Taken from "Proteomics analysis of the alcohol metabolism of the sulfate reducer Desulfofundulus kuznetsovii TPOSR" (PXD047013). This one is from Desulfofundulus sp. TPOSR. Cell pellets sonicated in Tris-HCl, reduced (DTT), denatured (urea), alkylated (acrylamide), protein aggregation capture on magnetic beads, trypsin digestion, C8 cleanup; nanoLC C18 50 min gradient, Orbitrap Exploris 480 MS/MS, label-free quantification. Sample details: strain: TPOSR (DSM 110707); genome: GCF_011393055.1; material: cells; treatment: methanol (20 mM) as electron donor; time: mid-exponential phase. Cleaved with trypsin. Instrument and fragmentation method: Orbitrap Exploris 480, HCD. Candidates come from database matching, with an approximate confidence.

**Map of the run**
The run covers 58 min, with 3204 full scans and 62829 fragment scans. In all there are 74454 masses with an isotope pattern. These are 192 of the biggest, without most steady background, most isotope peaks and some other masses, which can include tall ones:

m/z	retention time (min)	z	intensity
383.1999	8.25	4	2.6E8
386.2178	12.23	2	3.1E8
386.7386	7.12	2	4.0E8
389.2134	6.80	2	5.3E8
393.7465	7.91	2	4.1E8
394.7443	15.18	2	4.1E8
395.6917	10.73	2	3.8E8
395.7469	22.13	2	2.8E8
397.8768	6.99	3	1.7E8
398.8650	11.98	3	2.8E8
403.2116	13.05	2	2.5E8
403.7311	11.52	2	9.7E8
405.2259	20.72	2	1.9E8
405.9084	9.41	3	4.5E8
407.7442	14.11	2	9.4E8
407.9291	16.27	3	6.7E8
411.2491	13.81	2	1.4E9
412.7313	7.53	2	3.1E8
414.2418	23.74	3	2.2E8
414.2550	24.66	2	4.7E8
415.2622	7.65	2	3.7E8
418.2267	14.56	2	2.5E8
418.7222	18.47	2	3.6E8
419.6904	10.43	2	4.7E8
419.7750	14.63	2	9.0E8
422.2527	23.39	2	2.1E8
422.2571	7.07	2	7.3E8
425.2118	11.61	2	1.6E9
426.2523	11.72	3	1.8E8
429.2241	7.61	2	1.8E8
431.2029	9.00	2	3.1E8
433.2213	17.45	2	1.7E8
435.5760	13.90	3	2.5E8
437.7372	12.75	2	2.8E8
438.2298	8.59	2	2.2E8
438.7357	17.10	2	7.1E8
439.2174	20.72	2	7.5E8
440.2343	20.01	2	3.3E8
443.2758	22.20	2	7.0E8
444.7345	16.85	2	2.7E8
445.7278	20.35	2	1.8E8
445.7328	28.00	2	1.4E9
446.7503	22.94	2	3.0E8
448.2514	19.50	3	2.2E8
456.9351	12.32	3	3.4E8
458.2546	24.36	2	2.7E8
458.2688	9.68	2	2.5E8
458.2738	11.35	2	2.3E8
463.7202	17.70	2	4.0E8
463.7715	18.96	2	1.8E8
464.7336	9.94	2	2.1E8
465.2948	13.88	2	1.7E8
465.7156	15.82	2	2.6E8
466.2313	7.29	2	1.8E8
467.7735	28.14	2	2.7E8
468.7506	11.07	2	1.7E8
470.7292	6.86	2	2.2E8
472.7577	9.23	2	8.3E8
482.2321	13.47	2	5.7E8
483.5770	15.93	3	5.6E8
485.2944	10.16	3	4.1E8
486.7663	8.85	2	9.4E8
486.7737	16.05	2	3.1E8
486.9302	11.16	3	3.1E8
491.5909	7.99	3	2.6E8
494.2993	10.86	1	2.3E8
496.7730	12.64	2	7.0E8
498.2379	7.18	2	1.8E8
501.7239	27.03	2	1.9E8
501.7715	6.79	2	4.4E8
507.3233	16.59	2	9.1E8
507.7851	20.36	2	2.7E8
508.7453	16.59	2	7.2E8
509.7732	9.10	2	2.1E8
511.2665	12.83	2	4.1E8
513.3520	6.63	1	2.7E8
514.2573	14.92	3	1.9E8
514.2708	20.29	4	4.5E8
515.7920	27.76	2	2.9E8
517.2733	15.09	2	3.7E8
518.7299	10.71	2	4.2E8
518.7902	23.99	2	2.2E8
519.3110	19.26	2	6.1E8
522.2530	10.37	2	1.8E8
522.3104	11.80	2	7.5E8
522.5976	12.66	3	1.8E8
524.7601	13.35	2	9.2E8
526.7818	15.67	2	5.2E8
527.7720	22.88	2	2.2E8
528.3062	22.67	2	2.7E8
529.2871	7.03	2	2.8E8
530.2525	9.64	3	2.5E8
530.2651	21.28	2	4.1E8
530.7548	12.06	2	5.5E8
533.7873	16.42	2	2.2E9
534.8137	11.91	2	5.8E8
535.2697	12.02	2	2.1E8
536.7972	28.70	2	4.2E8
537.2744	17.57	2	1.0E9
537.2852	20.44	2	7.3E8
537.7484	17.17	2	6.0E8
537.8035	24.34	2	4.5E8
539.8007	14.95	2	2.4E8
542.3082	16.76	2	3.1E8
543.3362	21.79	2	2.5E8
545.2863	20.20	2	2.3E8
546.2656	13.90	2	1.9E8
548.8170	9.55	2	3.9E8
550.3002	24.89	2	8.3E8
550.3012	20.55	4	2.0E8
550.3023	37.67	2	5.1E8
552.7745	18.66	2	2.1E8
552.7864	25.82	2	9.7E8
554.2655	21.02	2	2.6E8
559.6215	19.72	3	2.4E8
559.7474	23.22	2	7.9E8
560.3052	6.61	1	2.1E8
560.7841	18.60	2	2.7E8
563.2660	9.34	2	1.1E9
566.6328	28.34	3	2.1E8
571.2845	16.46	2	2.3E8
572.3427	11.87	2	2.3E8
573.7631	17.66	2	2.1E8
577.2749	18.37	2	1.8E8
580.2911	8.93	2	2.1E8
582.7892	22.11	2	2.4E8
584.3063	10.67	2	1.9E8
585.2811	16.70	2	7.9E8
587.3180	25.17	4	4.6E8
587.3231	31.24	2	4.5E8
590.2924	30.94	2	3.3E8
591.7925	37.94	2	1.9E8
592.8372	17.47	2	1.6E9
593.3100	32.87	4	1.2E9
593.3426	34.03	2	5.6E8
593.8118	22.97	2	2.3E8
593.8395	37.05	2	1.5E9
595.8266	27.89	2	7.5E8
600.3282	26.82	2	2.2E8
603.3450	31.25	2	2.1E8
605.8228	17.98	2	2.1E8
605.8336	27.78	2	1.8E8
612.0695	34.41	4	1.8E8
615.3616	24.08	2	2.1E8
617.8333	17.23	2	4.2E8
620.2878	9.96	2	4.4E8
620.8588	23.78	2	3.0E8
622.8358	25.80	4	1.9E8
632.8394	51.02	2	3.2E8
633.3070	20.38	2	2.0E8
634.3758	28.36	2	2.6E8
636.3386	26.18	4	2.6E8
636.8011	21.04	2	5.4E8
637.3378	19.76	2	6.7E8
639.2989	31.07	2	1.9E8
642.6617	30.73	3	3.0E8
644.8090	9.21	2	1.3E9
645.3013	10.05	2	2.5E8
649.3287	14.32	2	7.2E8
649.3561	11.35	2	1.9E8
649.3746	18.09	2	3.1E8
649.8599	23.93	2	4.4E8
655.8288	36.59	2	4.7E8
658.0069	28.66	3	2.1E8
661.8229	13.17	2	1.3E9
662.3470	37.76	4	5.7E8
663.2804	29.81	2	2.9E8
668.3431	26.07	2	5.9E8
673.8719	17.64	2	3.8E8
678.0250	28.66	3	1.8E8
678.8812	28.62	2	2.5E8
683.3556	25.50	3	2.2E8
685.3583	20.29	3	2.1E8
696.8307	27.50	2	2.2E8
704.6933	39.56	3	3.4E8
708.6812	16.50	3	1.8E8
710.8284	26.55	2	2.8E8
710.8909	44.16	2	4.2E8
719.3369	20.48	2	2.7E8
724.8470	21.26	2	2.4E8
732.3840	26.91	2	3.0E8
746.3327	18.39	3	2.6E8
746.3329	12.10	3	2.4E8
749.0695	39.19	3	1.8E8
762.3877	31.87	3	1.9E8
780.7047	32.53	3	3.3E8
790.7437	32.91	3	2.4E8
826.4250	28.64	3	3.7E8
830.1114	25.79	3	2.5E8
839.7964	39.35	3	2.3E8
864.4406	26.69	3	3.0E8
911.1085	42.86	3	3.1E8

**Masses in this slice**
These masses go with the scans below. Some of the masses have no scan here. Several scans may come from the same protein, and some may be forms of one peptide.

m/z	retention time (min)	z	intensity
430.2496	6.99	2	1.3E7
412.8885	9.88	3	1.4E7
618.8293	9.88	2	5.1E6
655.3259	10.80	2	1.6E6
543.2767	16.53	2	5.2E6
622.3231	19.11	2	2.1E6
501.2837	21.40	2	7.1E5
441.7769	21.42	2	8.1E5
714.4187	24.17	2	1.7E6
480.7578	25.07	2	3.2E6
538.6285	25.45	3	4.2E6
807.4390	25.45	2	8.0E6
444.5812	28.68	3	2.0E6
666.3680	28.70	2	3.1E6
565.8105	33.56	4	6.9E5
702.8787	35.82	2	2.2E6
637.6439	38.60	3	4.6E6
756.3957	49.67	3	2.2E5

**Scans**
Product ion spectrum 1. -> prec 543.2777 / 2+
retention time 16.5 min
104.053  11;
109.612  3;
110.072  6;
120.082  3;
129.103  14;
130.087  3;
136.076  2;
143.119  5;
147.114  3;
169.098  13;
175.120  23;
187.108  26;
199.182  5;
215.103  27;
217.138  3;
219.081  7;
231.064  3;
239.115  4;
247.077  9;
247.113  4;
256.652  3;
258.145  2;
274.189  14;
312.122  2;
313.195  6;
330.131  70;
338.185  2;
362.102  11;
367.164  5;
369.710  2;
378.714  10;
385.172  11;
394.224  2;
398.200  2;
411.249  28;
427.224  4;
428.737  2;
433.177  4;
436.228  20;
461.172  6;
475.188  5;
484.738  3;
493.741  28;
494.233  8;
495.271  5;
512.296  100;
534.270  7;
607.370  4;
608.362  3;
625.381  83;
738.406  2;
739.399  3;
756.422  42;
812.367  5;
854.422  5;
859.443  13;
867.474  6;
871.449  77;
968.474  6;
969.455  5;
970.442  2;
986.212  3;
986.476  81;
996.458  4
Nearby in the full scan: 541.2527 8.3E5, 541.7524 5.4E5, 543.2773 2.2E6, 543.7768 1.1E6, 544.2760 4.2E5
Peptide: VDDMLTHVR
Assignment confidence: 99%
Protein: N-methylhydantoinase A/oxoprolinase/acetone carboxylase, beta subunit (SAMN02745219_00450, A0A1M6BMS4, Desulfofundulus thermosubterraneus)
Labelled peaks: 104.053 (Imm-M); 110.072 (Imm-H); 175.120 (y1); 187.108 (a2); 215.103 (b2); 219.081 (int DM-CO); 231.064 (int DD); 239.115 (int TH); 247.077 (int DM); 256.652 (y4^2); 274.189 (y2); 312.122 (b3-H2O); 313.195 (y5^2); 330.131 (b3); 338.185 (int THV); 362.102 (int DDM); 369.710 (y6-H2O^2); 378.714 (y6^2); 394.224 (y3-NH3); 411.249 (y3); 427.224 (y7-H2O^2); 433.177 (a4); 436.228 (y7^2); 461.172 (b4); 475.188 (int DDML); 484.738 (y8-H2O^2); 493.741 (y8^2); 495.271 (y4-NH3); 512.296 (y4); 534.270 (precursor-H2O^2); 607.370 (y5-H2O); 625.381 (y5); 738.406 (y6-H2O); 739.399 (y6-NH3); 756.422 (y6); 812.367 (b7); 854.422 (y7-NH3); 871.449 (y7); 968.474 (y8-H2O); 969.455 (y8-NH3); 986.476 (y8)

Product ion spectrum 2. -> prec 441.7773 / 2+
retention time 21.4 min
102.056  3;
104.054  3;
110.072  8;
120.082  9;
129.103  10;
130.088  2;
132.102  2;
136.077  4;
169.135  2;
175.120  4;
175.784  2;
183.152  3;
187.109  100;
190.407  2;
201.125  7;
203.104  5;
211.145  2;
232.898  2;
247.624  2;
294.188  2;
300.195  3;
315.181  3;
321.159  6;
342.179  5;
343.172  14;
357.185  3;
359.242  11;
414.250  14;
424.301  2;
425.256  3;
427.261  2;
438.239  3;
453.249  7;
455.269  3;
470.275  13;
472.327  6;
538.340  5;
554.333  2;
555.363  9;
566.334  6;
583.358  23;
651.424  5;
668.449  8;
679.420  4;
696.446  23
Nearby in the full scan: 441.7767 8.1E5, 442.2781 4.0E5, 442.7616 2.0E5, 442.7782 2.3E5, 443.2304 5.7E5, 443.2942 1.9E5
Peptide: KGGNLIIPA
Assignment confidence: 98%
Protein: Metallo-beta-lactamase family protein (SAMN02745219_00658, A0A1M6CFG6, Desulfofundulus thermosubterraneus)
Labelled peaks: 183.152 (int IP-CO); 187.109 (y2); 211.145 (int IP); 300.195 (y3); 342.179 (int GGNL); 357.185 (b4); 453.249 (b5-NH3); 470.275 (b5); 555.363 (a6); 566.334 (b6-NH3); 583.358 (b6); 668.449 (a7); 679.420 (b7-NH3); 696.446 (b7)

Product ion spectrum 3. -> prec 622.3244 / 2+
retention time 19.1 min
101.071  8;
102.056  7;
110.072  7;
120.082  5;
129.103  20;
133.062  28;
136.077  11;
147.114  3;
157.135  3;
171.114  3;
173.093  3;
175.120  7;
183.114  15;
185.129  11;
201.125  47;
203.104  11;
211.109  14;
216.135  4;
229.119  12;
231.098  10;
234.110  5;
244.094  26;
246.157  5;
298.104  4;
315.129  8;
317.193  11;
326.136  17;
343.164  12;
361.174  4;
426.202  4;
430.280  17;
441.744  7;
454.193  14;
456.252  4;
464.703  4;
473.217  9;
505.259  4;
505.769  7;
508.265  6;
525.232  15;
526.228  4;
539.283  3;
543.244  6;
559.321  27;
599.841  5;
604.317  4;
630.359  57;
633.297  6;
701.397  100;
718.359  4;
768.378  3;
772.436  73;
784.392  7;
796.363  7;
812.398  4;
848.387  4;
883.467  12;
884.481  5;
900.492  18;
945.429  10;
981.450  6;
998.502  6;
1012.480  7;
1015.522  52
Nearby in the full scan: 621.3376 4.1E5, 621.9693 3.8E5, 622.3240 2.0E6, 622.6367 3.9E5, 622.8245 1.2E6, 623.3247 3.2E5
Peptide: EVDQAAAELAAR
Assignment confidence: 90%
Protein: N-methylhydantoinase A/oxoprolinase/acetone carboxylase, beta subunit (SAMN02745219_00450, A0A1M6BMS4, Desulfofundulus thermosubterraneus)
Labelled peaks: 101.071 (Imm-Q); 102.056 (a1); 157.135 (int LA-CO); 175.120 (y1); 185.129 (int LA); 201.125 (a2); 211.109 (b2-H2O); 229.119 (b2); 244.094 (int DQ); 246.157 (y2); 315.129 (int DQA); 317.193 (y3); 326.136 (b3-H2O); 343.164 (int VDQ); 430.280 (y4); 441.744 (y9-H2O^2); 454.193 (b4-H2O); 508.265 (y10^2); 525.232 (b5-H2O); 543.244 (b5); 559.321 (y5); 630.359 (y6); 701.397 (y7); 772.436 (y8); 883.467 (y9-NH3); 900.492 (y9); 981.450 (b10-NH3); 998.502 (y10-NH3); 1015.522 (y10)

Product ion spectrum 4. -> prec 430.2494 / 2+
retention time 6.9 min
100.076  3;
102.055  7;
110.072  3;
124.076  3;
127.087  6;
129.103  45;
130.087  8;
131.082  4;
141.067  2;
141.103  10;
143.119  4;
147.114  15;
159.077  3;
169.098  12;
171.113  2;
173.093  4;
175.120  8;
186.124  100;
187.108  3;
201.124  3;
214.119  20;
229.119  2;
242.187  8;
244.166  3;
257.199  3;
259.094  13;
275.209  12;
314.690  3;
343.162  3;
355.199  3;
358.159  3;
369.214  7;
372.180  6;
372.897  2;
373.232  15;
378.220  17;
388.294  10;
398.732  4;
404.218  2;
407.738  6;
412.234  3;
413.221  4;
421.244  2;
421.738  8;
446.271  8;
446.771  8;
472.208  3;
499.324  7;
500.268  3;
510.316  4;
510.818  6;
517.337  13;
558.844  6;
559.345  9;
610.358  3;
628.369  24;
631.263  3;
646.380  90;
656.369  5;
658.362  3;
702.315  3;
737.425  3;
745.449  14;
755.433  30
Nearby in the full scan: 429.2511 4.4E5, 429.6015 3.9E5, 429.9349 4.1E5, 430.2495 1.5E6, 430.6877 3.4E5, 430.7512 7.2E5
Peptide: NVEEIKK
Assignment confidence: 99%
Protein: Probable transaldolase (tal, A0A1M6KCQ2, Desulfofundulus thermosubterraneus)
Labelled peaks: 102.055 (Imm-E); 129.103 (y1-H2O); 130.087 (y1-NH3); 147.114 (y1); 186.124 (a2); 201.124 (int VE-CO); 214.119 (b2); 229.119 (int VE); 242.187 (int IK); 257.199 (y2-H2O); 259.094 (int EE); 275.209 (y2); 314.690 (y5-H2O^2); 343.162 (b3); 372.180 (int EEI); 373.232 (y6^2); 388.294 (y3); 421.244 (precursor-H2O^2); 421.738 (precursor-NH3^2); 472.208 (b4); 499.324 (y4-H2O); 517.337 (y4); 628.369 (y5-H2O); 646.380 (y5); 745.449 (y6)

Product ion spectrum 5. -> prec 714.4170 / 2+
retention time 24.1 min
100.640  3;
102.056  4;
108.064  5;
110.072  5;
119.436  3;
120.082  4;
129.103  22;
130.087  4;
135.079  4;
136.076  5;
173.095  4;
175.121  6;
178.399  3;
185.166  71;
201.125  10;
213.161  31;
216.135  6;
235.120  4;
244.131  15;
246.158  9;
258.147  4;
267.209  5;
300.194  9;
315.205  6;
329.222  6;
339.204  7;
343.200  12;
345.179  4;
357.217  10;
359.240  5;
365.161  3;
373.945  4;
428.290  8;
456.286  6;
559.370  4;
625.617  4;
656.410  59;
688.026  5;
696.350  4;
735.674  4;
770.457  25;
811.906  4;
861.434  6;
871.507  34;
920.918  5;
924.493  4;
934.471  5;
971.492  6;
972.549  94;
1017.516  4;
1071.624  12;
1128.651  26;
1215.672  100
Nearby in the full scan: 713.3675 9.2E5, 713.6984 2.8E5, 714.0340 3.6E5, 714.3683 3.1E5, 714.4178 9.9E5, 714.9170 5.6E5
Peptide: VISGVTTNPSLIAR
Assignment confidence: 99%
Protein: Probable transaldolase (tal, A0A1M6KCQ2, Desulfofundulus thermosubterraneus)
Labelled peaks: 175.121 (y1); 185.166 (a2); 201.125 (int IS); 213.161 (b2); 244.131 (int SGV); 246.158 (y2); 258.147 (int ISG); 300.194 (b3); 329.222 (a4); 339.204 (b4-H2O); 345.179 (int SGVT); 357.217 (b4); 359.240 (y3); 428.290 (a5); 456.286 (b5); 559.370 (y5); 656.410 (y6); 770.457 (y7); 871.507 (y8); 972.549 (y9); 1071.624 (y10); 1128.651 (y11); 1215.672 (y12)

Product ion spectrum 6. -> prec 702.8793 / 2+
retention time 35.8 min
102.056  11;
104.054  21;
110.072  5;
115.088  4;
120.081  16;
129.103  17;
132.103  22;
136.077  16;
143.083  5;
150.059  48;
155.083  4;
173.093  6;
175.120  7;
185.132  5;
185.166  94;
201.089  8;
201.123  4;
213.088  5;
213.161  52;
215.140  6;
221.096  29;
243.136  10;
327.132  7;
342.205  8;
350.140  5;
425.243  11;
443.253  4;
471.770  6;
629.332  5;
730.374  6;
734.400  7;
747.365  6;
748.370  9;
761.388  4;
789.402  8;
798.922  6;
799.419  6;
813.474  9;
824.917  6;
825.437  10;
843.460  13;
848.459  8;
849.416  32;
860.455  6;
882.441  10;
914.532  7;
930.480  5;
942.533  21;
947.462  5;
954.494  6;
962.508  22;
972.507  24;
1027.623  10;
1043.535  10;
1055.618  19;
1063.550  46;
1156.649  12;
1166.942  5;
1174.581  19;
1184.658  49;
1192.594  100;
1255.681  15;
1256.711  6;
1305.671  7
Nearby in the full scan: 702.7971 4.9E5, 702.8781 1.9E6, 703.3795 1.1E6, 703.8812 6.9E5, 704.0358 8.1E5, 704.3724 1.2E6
Peptide: VIETITREIEAM
Assignment confidence: 99%
Protein: N-methylhydantoinase A/oxoprolinase/acetone carboxylase, beta subunit (SAMN02745219_00450, A0A1M6BMS4, Desulfofundulus thermosubterraneus)
Labelled peaks: 102.056 (Imm-E); 104.054 (Imm-M); 150.059 (y1); 173.093 (int EA-CO); 185.166 (a2); 201.089 (int EA); 213.161 (b2); 215.140 (int TI); 221.096 (y2); 243.136 (int IE); 342.205 (b3); 350.140 (y3); 425.243 (b4-H2O); 443.253 (b4); 471.770 (b8^2); 748.370 (y6); 849.416 (y7); 914.532 (a8); 942.533 (b8); 962.508 (y8); 1027.623 (a9); 1055.618 (b9); 1063.550 (y9); 1174.581 (y10-H2O); 1184.658 (b10); 1192.594 (y10); 1305.671 (y11)

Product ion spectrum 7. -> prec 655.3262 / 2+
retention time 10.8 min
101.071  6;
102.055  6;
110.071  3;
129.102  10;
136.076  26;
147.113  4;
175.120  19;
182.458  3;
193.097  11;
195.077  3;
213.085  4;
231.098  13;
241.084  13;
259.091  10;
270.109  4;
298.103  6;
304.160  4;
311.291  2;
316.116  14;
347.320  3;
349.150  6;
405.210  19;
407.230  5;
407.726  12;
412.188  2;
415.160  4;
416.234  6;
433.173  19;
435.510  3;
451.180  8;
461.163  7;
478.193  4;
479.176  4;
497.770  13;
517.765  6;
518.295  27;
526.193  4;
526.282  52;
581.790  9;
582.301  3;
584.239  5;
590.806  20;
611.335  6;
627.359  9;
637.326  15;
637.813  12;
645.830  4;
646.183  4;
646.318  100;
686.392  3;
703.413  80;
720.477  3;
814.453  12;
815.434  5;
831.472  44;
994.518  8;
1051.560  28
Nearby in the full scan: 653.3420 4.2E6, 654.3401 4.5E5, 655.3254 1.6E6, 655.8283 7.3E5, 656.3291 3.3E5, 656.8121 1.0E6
Peptide: EEGYQGKITER
Assignment confidence: 99%
Protein: N-methylhydantoinase A/oxoprolinase/acetone carboxylase, beta subunit (SAMN02745219_00450, A0A1M6BMS4, Desulfofundulus thermosubterraneus)
Labelled peaks: 101.071 (Imm-Q); 102.055 (a1); 136.076 (Imm-Y); 175.120 (y1); 231.098 (a2); 241.084 (b2-H2O); 259.091 (b2); 298.103 (b3-H2O); 304.160 (y2); 316.116 (b3); 349.150 (int GYQ); 405.210 (y3); 407.230 (y7-H2O^2); 407.726 (y7-NH3^2); 416.234 (y7^2); 451.180 (a4); 461.163 (b4-H2O); 478.193 (int EGYQ); 479.176 (b4); 497.770 (y8^2); 517.765 (y9-NH3^2); 518.295 (y4); 526.282 (y9^2); 581.790 (y10-H2O^2); 590.806 (y10^2); 646.318 (precursor-H2O^2); 686.392 (y6-NH3); 703.413 (y6); 814.453 (y7-NH3); 831.472 (y7); 994.518 (y8); 1051.560 (y9)

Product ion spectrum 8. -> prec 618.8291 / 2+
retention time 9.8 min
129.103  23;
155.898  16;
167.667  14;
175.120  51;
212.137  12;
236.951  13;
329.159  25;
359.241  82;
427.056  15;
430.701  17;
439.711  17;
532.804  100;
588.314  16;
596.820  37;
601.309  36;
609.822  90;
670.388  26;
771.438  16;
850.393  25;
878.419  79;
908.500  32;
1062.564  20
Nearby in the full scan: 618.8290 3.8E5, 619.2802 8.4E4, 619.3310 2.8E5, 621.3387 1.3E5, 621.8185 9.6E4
Peptide: GDRHTPVDIAR
Assignment confidence: 99%
Protein: Signal recognition particle protein (ffh, A0A1M6KU80, Desulfofundulus thermosubterraneus)
Labelled peaks: 175.120 (y1); 329.159 (b3); 359.241 (y3); 439.711 (b8^2); 532.804 (y9^2); 609.822 (precursor-H2O^2); 670.388 (y6); 771.438 (y7); 878.419 (b8); 908.500 (y8)

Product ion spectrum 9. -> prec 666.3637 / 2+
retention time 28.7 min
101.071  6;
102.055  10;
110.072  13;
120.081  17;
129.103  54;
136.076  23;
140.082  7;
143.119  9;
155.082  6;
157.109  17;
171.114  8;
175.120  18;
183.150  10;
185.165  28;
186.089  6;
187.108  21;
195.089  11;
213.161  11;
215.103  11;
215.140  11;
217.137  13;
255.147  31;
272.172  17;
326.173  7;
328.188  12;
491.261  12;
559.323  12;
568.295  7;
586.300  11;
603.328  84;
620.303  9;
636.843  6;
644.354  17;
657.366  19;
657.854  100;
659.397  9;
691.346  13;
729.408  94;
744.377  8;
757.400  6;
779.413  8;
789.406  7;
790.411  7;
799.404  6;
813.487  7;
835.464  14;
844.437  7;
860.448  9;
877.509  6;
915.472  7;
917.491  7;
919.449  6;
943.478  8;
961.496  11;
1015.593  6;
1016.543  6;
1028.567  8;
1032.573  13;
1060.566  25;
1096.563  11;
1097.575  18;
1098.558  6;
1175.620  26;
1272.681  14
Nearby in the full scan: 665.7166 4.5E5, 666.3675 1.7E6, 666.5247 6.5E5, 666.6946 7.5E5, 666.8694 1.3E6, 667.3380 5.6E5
Peptide: RFLADWATVPR
Assignment confidence: 90%
Protein: Probable transaldolase (tal, A0A1M6KCQ2, Desulfofundulus thermosubterraneus)
Labelled peaks: 120.081 (Imm-F); 157.109 (y1-H2O); 175.120 (y1); 255.147 (y2-NH3); 272.172 (y2); 586.300 (b5-NH3); 603.328 (b5); 657.366 (precursor-H2O^2); 657.854 (precursor-NH3^2); 729.408 (y6); 789.406 (b6); 790.411 (b6 13C); 844.437 (y7); 860.448 (b7); 915.472 (y8); 943.478 (b8-H2O); 961.496 (b8); 1028.567 (y9); 1032.573 (a9); 1060.566 (b9); 1175.620 (y10)

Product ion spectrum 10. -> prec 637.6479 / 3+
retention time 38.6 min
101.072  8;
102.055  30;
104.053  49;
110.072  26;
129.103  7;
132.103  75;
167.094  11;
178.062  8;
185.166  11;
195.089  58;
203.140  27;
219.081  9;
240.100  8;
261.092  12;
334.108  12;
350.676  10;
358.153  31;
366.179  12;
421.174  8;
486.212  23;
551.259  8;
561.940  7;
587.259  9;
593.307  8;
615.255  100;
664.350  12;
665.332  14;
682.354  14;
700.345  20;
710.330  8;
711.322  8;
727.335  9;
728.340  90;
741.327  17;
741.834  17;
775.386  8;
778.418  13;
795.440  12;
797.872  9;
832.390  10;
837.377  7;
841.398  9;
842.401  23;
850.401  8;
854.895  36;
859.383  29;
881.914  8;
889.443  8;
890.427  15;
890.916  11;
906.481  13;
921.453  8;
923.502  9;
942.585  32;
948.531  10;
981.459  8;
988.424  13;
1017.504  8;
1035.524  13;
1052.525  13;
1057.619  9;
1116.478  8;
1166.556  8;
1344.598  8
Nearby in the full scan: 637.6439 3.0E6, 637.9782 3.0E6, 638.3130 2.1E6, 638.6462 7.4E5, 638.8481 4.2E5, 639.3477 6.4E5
Peptide: GHYQEIMEQLDHLNAL
Assignment confidence: 90%
Protein: Metallo-beta-lactamase family protein (SAMN02745219_00658, A0A1M6CFG6, Desulfofundulus thermosubterraneus)
Labelled peaks: 101.072 (Imm-Q); 102.055 (Imm-E); 104.053 (Imm-M); 110.072 (Imm-H); 132.103 (y1); 167.094 (a2); 195.089 (b2); 203.140 (y2); 261.092 (int ME); 358.153 (b3); 366.179 (int LDH); 421.174 (int YQE); 486.212 (b4); 587.259 (a5); 615.255 (b5); 664.350 (y6-H2O); 665.332 (y6-NH3); 682.354 (y6); 700.345 (a6); 710.330 (b6-H2O); 728.340 (b6); 741.327 (b12^2); 741.834 (b12^2 13C); 778.418 (y7-NH3); 795.440 (y7); 797.872 (b13^2); 850.401 (y14-NH3^2); 854.895 (b14^2); 859.383 (b7); 906.481 (y8-NH3); 923.502 (y8); 988.424 (b8); 1035.524 (y9-NH3); 1116.478 (b9); 1166.556 (y10-NH3); 1344.598 (b11)

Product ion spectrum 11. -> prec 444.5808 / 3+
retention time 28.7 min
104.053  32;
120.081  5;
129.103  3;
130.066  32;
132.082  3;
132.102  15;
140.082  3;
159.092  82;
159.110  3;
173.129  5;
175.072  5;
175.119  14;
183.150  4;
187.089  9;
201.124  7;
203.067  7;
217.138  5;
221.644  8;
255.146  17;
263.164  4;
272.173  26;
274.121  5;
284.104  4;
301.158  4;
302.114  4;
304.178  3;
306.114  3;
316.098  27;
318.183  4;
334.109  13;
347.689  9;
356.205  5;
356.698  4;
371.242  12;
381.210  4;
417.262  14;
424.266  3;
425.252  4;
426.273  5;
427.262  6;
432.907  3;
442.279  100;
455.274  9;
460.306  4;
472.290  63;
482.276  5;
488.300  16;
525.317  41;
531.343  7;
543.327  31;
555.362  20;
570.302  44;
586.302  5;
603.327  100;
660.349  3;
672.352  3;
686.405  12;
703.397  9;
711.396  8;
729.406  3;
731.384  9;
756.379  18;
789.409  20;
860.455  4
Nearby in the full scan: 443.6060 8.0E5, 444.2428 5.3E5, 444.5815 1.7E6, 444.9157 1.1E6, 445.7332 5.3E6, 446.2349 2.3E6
Same neutral mass as scan 9, in a different charge state and at about the same time. Recurring here: that scan's b5, b6, y1, y2 and y6.
Peptide: RFLADWATVPR
Assignment confidence: 99%
Protein: Probable transaldolase (tal, A0A1M6KCQ2, Desulfofundulus thermosubterraneus)
Labelled peaks: 120.081 (Imm-F); 159.092 (Imm-W); 173.129 (int TV-CO); 175.119 (y1); 201.124 (int TV); 255.146 (y2-NH3); 263.164 (y5-H2O^2); 272.173 (y2); 274.121 (int DW-CO); 302.114 (int DW); 304.178 (b2); 356.205 (y6-H2O^2); 356.698 (y6-NH3^2); 371.242 (y3); 417.262 (b3); 460.306 (a4); 472.290 (y4); 488.300 (b4); 525.317 (y5-H2O); 543.327 (y5); 570.302 (b10-H2O^2); 586.302 (b5-NH3); 603.327 (b5); 711.396 (y6-H2O); 729.406 (y6); 789.409 (b6)

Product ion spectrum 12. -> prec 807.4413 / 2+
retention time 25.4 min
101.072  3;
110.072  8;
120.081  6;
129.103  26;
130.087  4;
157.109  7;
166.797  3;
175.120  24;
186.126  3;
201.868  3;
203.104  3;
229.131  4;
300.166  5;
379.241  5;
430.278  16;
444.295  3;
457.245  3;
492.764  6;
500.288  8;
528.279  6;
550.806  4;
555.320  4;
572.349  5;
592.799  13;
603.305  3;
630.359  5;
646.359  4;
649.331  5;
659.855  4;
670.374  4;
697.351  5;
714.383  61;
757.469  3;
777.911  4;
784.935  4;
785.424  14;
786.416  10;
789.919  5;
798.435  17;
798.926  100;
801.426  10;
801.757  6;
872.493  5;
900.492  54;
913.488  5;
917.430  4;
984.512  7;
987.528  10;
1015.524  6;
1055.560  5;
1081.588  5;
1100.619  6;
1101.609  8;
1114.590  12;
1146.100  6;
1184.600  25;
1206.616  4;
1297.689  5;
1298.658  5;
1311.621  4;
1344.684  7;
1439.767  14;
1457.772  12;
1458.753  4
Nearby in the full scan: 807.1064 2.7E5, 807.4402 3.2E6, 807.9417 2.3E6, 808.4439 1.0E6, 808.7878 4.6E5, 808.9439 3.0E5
Against scan 3, this peptide measures about 370.23 Da heavier. Shared peaks include scan 3's y1, y4, y6, y9 and y10. Moved by the same mass: scan 3's b5 to 913.488 (b8 here).
Peptide: RLTEVDQAAAELAAR
Assignment confidence: 95%
Protein: N-methylhydantoinase A/oxoprolinase/acetone carboxylase, beta subunit (SAMN02745219_00450, A0A1M6BMS4, Desulfofundulus thermosubterraneus)
Labelled peaks: 101.072 (Imm-Q); 157.109 (y1-H2O); 175.120 (y1); 229.131 (y2-NH3); 300.166 (y3-NH3); 430.278 (y4); 457.245 (b8^2); 492.764 (b9^2); 500.288 (b4); 528.279 (b10^2); 592.799 (b11^2); 630.359 (y6); 649.331 (b12^2); 697.351 (b6-NH3); 714.383 (b6); 798.435 (precursor-H2O^2); 798.926 (precursor-NH3^2); 900.492 (y9); 913.488 (b8); 984.512 (b9); 1015.524 (y10); 1055.560 (b10); 1114.590 (y11); 1184.600 (b11); 1297.689 (b12); 1344.684 (y13); 1439.767 (b14); 1457.772 (y14)

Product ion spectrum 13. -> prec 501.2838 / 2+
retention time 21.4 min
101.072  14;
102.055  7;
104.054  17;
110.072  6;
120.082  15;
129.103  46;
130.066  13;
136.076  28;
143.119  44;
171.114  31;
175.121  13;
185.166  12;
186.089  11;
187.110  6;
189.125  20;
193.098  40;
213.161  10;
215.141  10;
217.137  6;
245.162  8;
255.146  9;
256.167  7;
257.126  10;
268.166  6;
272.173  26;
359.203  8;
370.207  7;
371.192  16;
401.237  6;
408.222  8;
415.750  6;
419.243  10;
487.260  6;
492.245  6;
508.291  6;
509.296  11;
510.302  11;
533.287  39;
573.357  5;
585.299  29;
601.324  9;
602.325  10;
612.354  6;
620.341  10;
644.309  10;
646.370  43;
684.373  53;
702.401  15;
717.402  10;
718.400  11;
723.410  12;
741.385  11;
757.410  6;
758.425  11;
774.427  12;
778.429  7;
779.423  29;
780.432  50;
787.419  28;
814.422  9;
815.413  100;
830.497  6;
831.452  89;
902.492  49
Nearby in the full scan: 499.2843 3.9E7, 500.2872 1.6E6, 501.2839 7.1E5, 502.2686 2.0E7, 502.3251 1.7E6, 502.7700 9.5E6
Peptide: VAGQLNFPR
Assignment confidence: 99%
Protein: N-methylhydantoinase A/oxoprolinase/acetone carboxylase, beta subunit (SAMN02745219_00450, A0A1M6BMS4, Desulfofundulus thermosubterraneus)
Labelled peaks: 101.072 (Imm-Q); 120.082 (Imm-F); 143.119 (a2); 171.114 (b2); 175.121 (y1); 255.146 (y2-NH3); 257.126 (int AGQ); 272.173 (y2); 419.243 (y3); 533.287 (y4); 646.370 (y5); 757.410 (y6-NH3); 774.427 (y6); 814.422 (y7-NH3); 831.452 (y7); 902.492 (y8)

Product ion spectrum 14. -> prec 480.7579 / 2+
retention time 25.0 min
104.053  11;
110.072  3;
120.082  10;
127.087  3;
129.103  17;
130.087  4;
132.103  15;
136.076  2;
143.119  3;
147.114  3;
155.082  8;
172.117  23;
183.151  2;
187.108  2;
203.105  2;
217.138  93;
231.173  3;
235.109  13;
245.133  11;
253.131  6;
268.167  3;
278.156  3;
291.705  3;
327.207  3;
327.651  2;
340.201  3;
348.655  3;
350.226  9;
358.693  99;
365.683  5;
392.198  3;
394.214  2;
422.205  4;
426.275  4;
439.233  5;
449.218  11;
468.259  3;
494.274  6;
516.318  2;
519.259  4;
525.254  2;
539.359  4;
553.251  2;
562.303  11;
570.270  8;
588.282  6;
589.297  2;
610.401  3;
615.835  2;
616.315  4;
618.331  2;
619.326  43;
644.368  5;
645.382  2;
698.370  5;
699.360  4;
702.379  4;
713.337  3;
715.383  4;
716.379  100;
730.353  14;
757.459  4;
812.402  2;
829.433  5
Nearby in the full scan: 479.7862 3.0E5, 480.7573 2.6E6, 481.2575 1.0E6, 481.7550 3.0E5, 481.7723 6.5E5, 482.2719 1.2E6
Peptide: MIPGLGNMK
Assignment confidence: 99%
Protein: Signal recognition particle protein (ffh, A0A1M6KU80, Desulfofundulus thermosubterraneus)
Labelled peaks: 104.053 (Imm-M); 127.087 (int PG-CO); 129.103 (y1-H2O); 130.087 (y1-NH3); 147.114 (y1); 155.082 (int PG); 217.138 (a2); 245.133 (b2); 268.167 (int IPG); 278.156 (y2); 358.693 (y7^2); 392.198 (y3); 439.233 (int PGLGN); 449.218 (y4); 562.303 (y5); 570.270 (int PGLGNM); 619.326 (y6); 716.379 (y7)

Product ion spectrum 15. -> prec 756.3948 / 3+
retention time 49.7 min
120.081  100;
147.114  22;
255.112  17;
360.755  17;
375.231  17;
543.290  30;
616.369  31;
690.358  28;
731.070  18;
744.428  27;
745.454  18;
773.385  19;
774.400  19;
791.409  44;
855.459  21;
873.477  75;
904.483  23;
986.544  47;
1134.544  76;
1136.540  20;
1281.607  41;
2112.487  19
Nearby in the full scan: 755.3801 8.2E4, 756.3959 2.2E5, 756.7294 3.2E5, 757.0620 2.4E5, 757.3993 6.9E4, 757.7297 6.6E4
Peptide: IRSADFTLDDFLEQLQEVK
Assignment confidence: 99%
Protein: Signal recognition particle protein (ffh, A0A1M6KU80, Desulfofundulus thermosubterraneus)
Labelled peaks: 120.081 (Imm-F); 147.114 (y1); 375.231 (y3); 543.290 (b5); 616.369 (y5); 690.358 (b6); 744.428 (y6); 773.385 (b7-H2O); 791.409 (b7); 855.459 (y7-H2O); 873.477 (y7); 904.483 (b8); 986.544 (y8); 1134.544 (b10); 1281.607 (b11)

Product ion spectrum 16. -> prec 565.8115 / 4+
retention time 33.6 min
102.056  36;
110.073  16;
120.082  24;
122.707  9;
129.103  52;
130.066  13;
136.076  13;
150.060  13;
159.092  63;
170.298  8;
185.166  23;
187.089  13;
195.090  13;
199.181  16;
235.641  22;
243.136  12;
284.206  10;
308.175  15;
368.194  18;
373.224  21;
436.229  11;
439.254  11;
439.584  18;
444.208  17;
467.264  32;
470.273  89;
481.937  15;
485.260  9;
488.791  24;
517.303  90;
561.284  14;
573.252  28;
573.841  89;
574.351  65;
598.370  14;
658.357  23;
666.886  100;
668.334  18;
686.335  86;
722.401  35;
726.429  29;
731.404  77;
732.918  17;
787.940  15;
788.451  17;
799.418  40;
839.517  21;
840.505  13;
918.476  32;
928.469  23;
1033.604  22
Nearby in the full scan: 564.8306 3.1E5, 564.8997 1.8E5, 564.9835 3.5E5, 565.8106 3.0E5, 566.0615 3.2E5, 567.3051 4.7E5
Peptide: ADKEELLEWLGHLQKPPTR
Assignment confidence: 99%
Protein: Metallo-beta-lactamase family protein (SAMN02745219_00658, A0A1M6CFG6, Desulfofundulus thermosubterraneus)
Labelled peaks: 102.056 (Imm-E); 110.073 (Imm-H); 159.092 (Imm-W); 195.090 (int GH); 235.641 (y4^2); 243.136 (int EL); 308.175 (int LGH); 373.224 (y3); 436.229 (int GHLQ); 444.208 (b4); 470.273 (y4); 485.260 (int EELL); 488.791 (y8^2); 517.303 (y9^2); 573.252 (b5); 573.841 (y10^2); 598.370 (y5); 658.357 (y11-NH3^2); 666.886 (y11^2); 668.334 (b6-H2O); 686.335 (b6); 722.401 (y12-H2O^2); 726.429 (y6); 731.404 (y12^2); 787.940 (y13^2); 799.418 (b7); 839.517 (y7); 928.469 (b8); 1033.604 (y9)

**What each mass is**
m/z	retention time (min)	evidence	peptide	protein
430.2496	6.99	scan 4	NVEEIKK	tal
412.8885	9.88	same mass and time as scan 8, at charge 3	GDRHTPVDIAR	ffh
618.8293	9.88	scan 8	GDRHTPVDIAR	ffh
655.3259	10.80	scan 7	EEGYQGKITER	N-methylhydantoinase A/oxoprolinase/acetone carboxylase, beta subunit (A0A1M6BMS4)
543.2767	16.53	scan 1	VDDMLTHVR	N-methylhydantoinase A/oxoprolinase/acetone carboxylase, beta subunit (A0A1M6BMS4)
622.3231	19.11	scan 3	EVDQAAAELAAR	N-methylhydantoinase A/oxoprolinase/acetone carboxylase, beta subunit (A0A1M6BMS4)
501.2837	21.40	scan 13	VAGQLNFPR	N-methylhydantoinase A/oxoprolinase/acetone carboxylase, beta subunit (A0A1M6BMS4)
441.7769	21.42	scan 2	KGGNLIIPA	Metallo-beta-lactamase family protein (A0A1M6CFG6)
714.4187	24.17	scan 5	VISGVTTNPSLIAR	tal
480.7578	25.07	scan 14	MIPGLGNMK	ffh
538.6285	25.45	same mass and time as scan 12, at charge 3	RLTEVDQAAAELAAR	N-methylhydantoinase A/oxoprolinase/acetone carboxylase, beta subunit (A0A1M6BMS4)
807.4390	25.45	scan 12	RLTEVDQAAAELAAR	N-methylhydantoinase A/oxoprolinase/acetone carboxylase, beta subunit (A0A1M6BMS4)
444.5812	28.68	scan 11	RFLADWATVPR	tal
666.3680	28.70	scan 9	RFLADWATVPR	tal
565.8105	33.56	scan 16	ADKEELLEWLGHLQKPPTR	Metallo-beta-lactamase family protein (A0A1M6CFG6)
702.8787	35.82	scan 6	VIETITREIEAM	N-methylhydantoinase A/oxoprolinase/acetone carboxylase, beta subunit (A0A1M6BMS4)
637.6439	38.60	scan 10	GHYQEIMEQLDHLNAL	Metallo-beta-lactamase family protein (A0A1M6CFG6)
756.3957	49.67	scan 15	IRSADFTLDDFLEQLQEVK	ffh

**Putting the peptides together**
- Scans 1, 3, 6, 7, 12 and 13: 6 peptides of N-methylhydantoinase A/oxoprolinase/acetone carboxylase, beta subunit (SAMN02745219_00450, A0A1M6BMS4, Desulfofundulus thermosubterraneus). These scans cover residues 115-129, 170-178, 286-294, 380-391 and 477-487 of its 560 residues.
- Scans 2, 10 and 16: 3 peptides of Metallo-beta-lactamase family protein (SAMN02745219_00658, A0A1M6CFG6, Desulfofundulus thermosubterraneus). These scans cover residues 239-247, 408-426 and 496-511 of its 520 residues.
- Scans 4, 5, 9 and 11: 3 peptides of Probable transaldolase (tal, A0A1M6KCQ2, Desulfofundulus thermosubterraneus). These scans cover residues 9-15, 21-34 and 204-214 of its 215 residues.
- Scans 8, 14 and 15: 3 peptides of Signal recognition particle protein (ffh, A0A1M6KU80, Desulfofundulus thermosubterraneus). These scans cover residues 154-164, 314-332 and 343-351 of its 447 residues.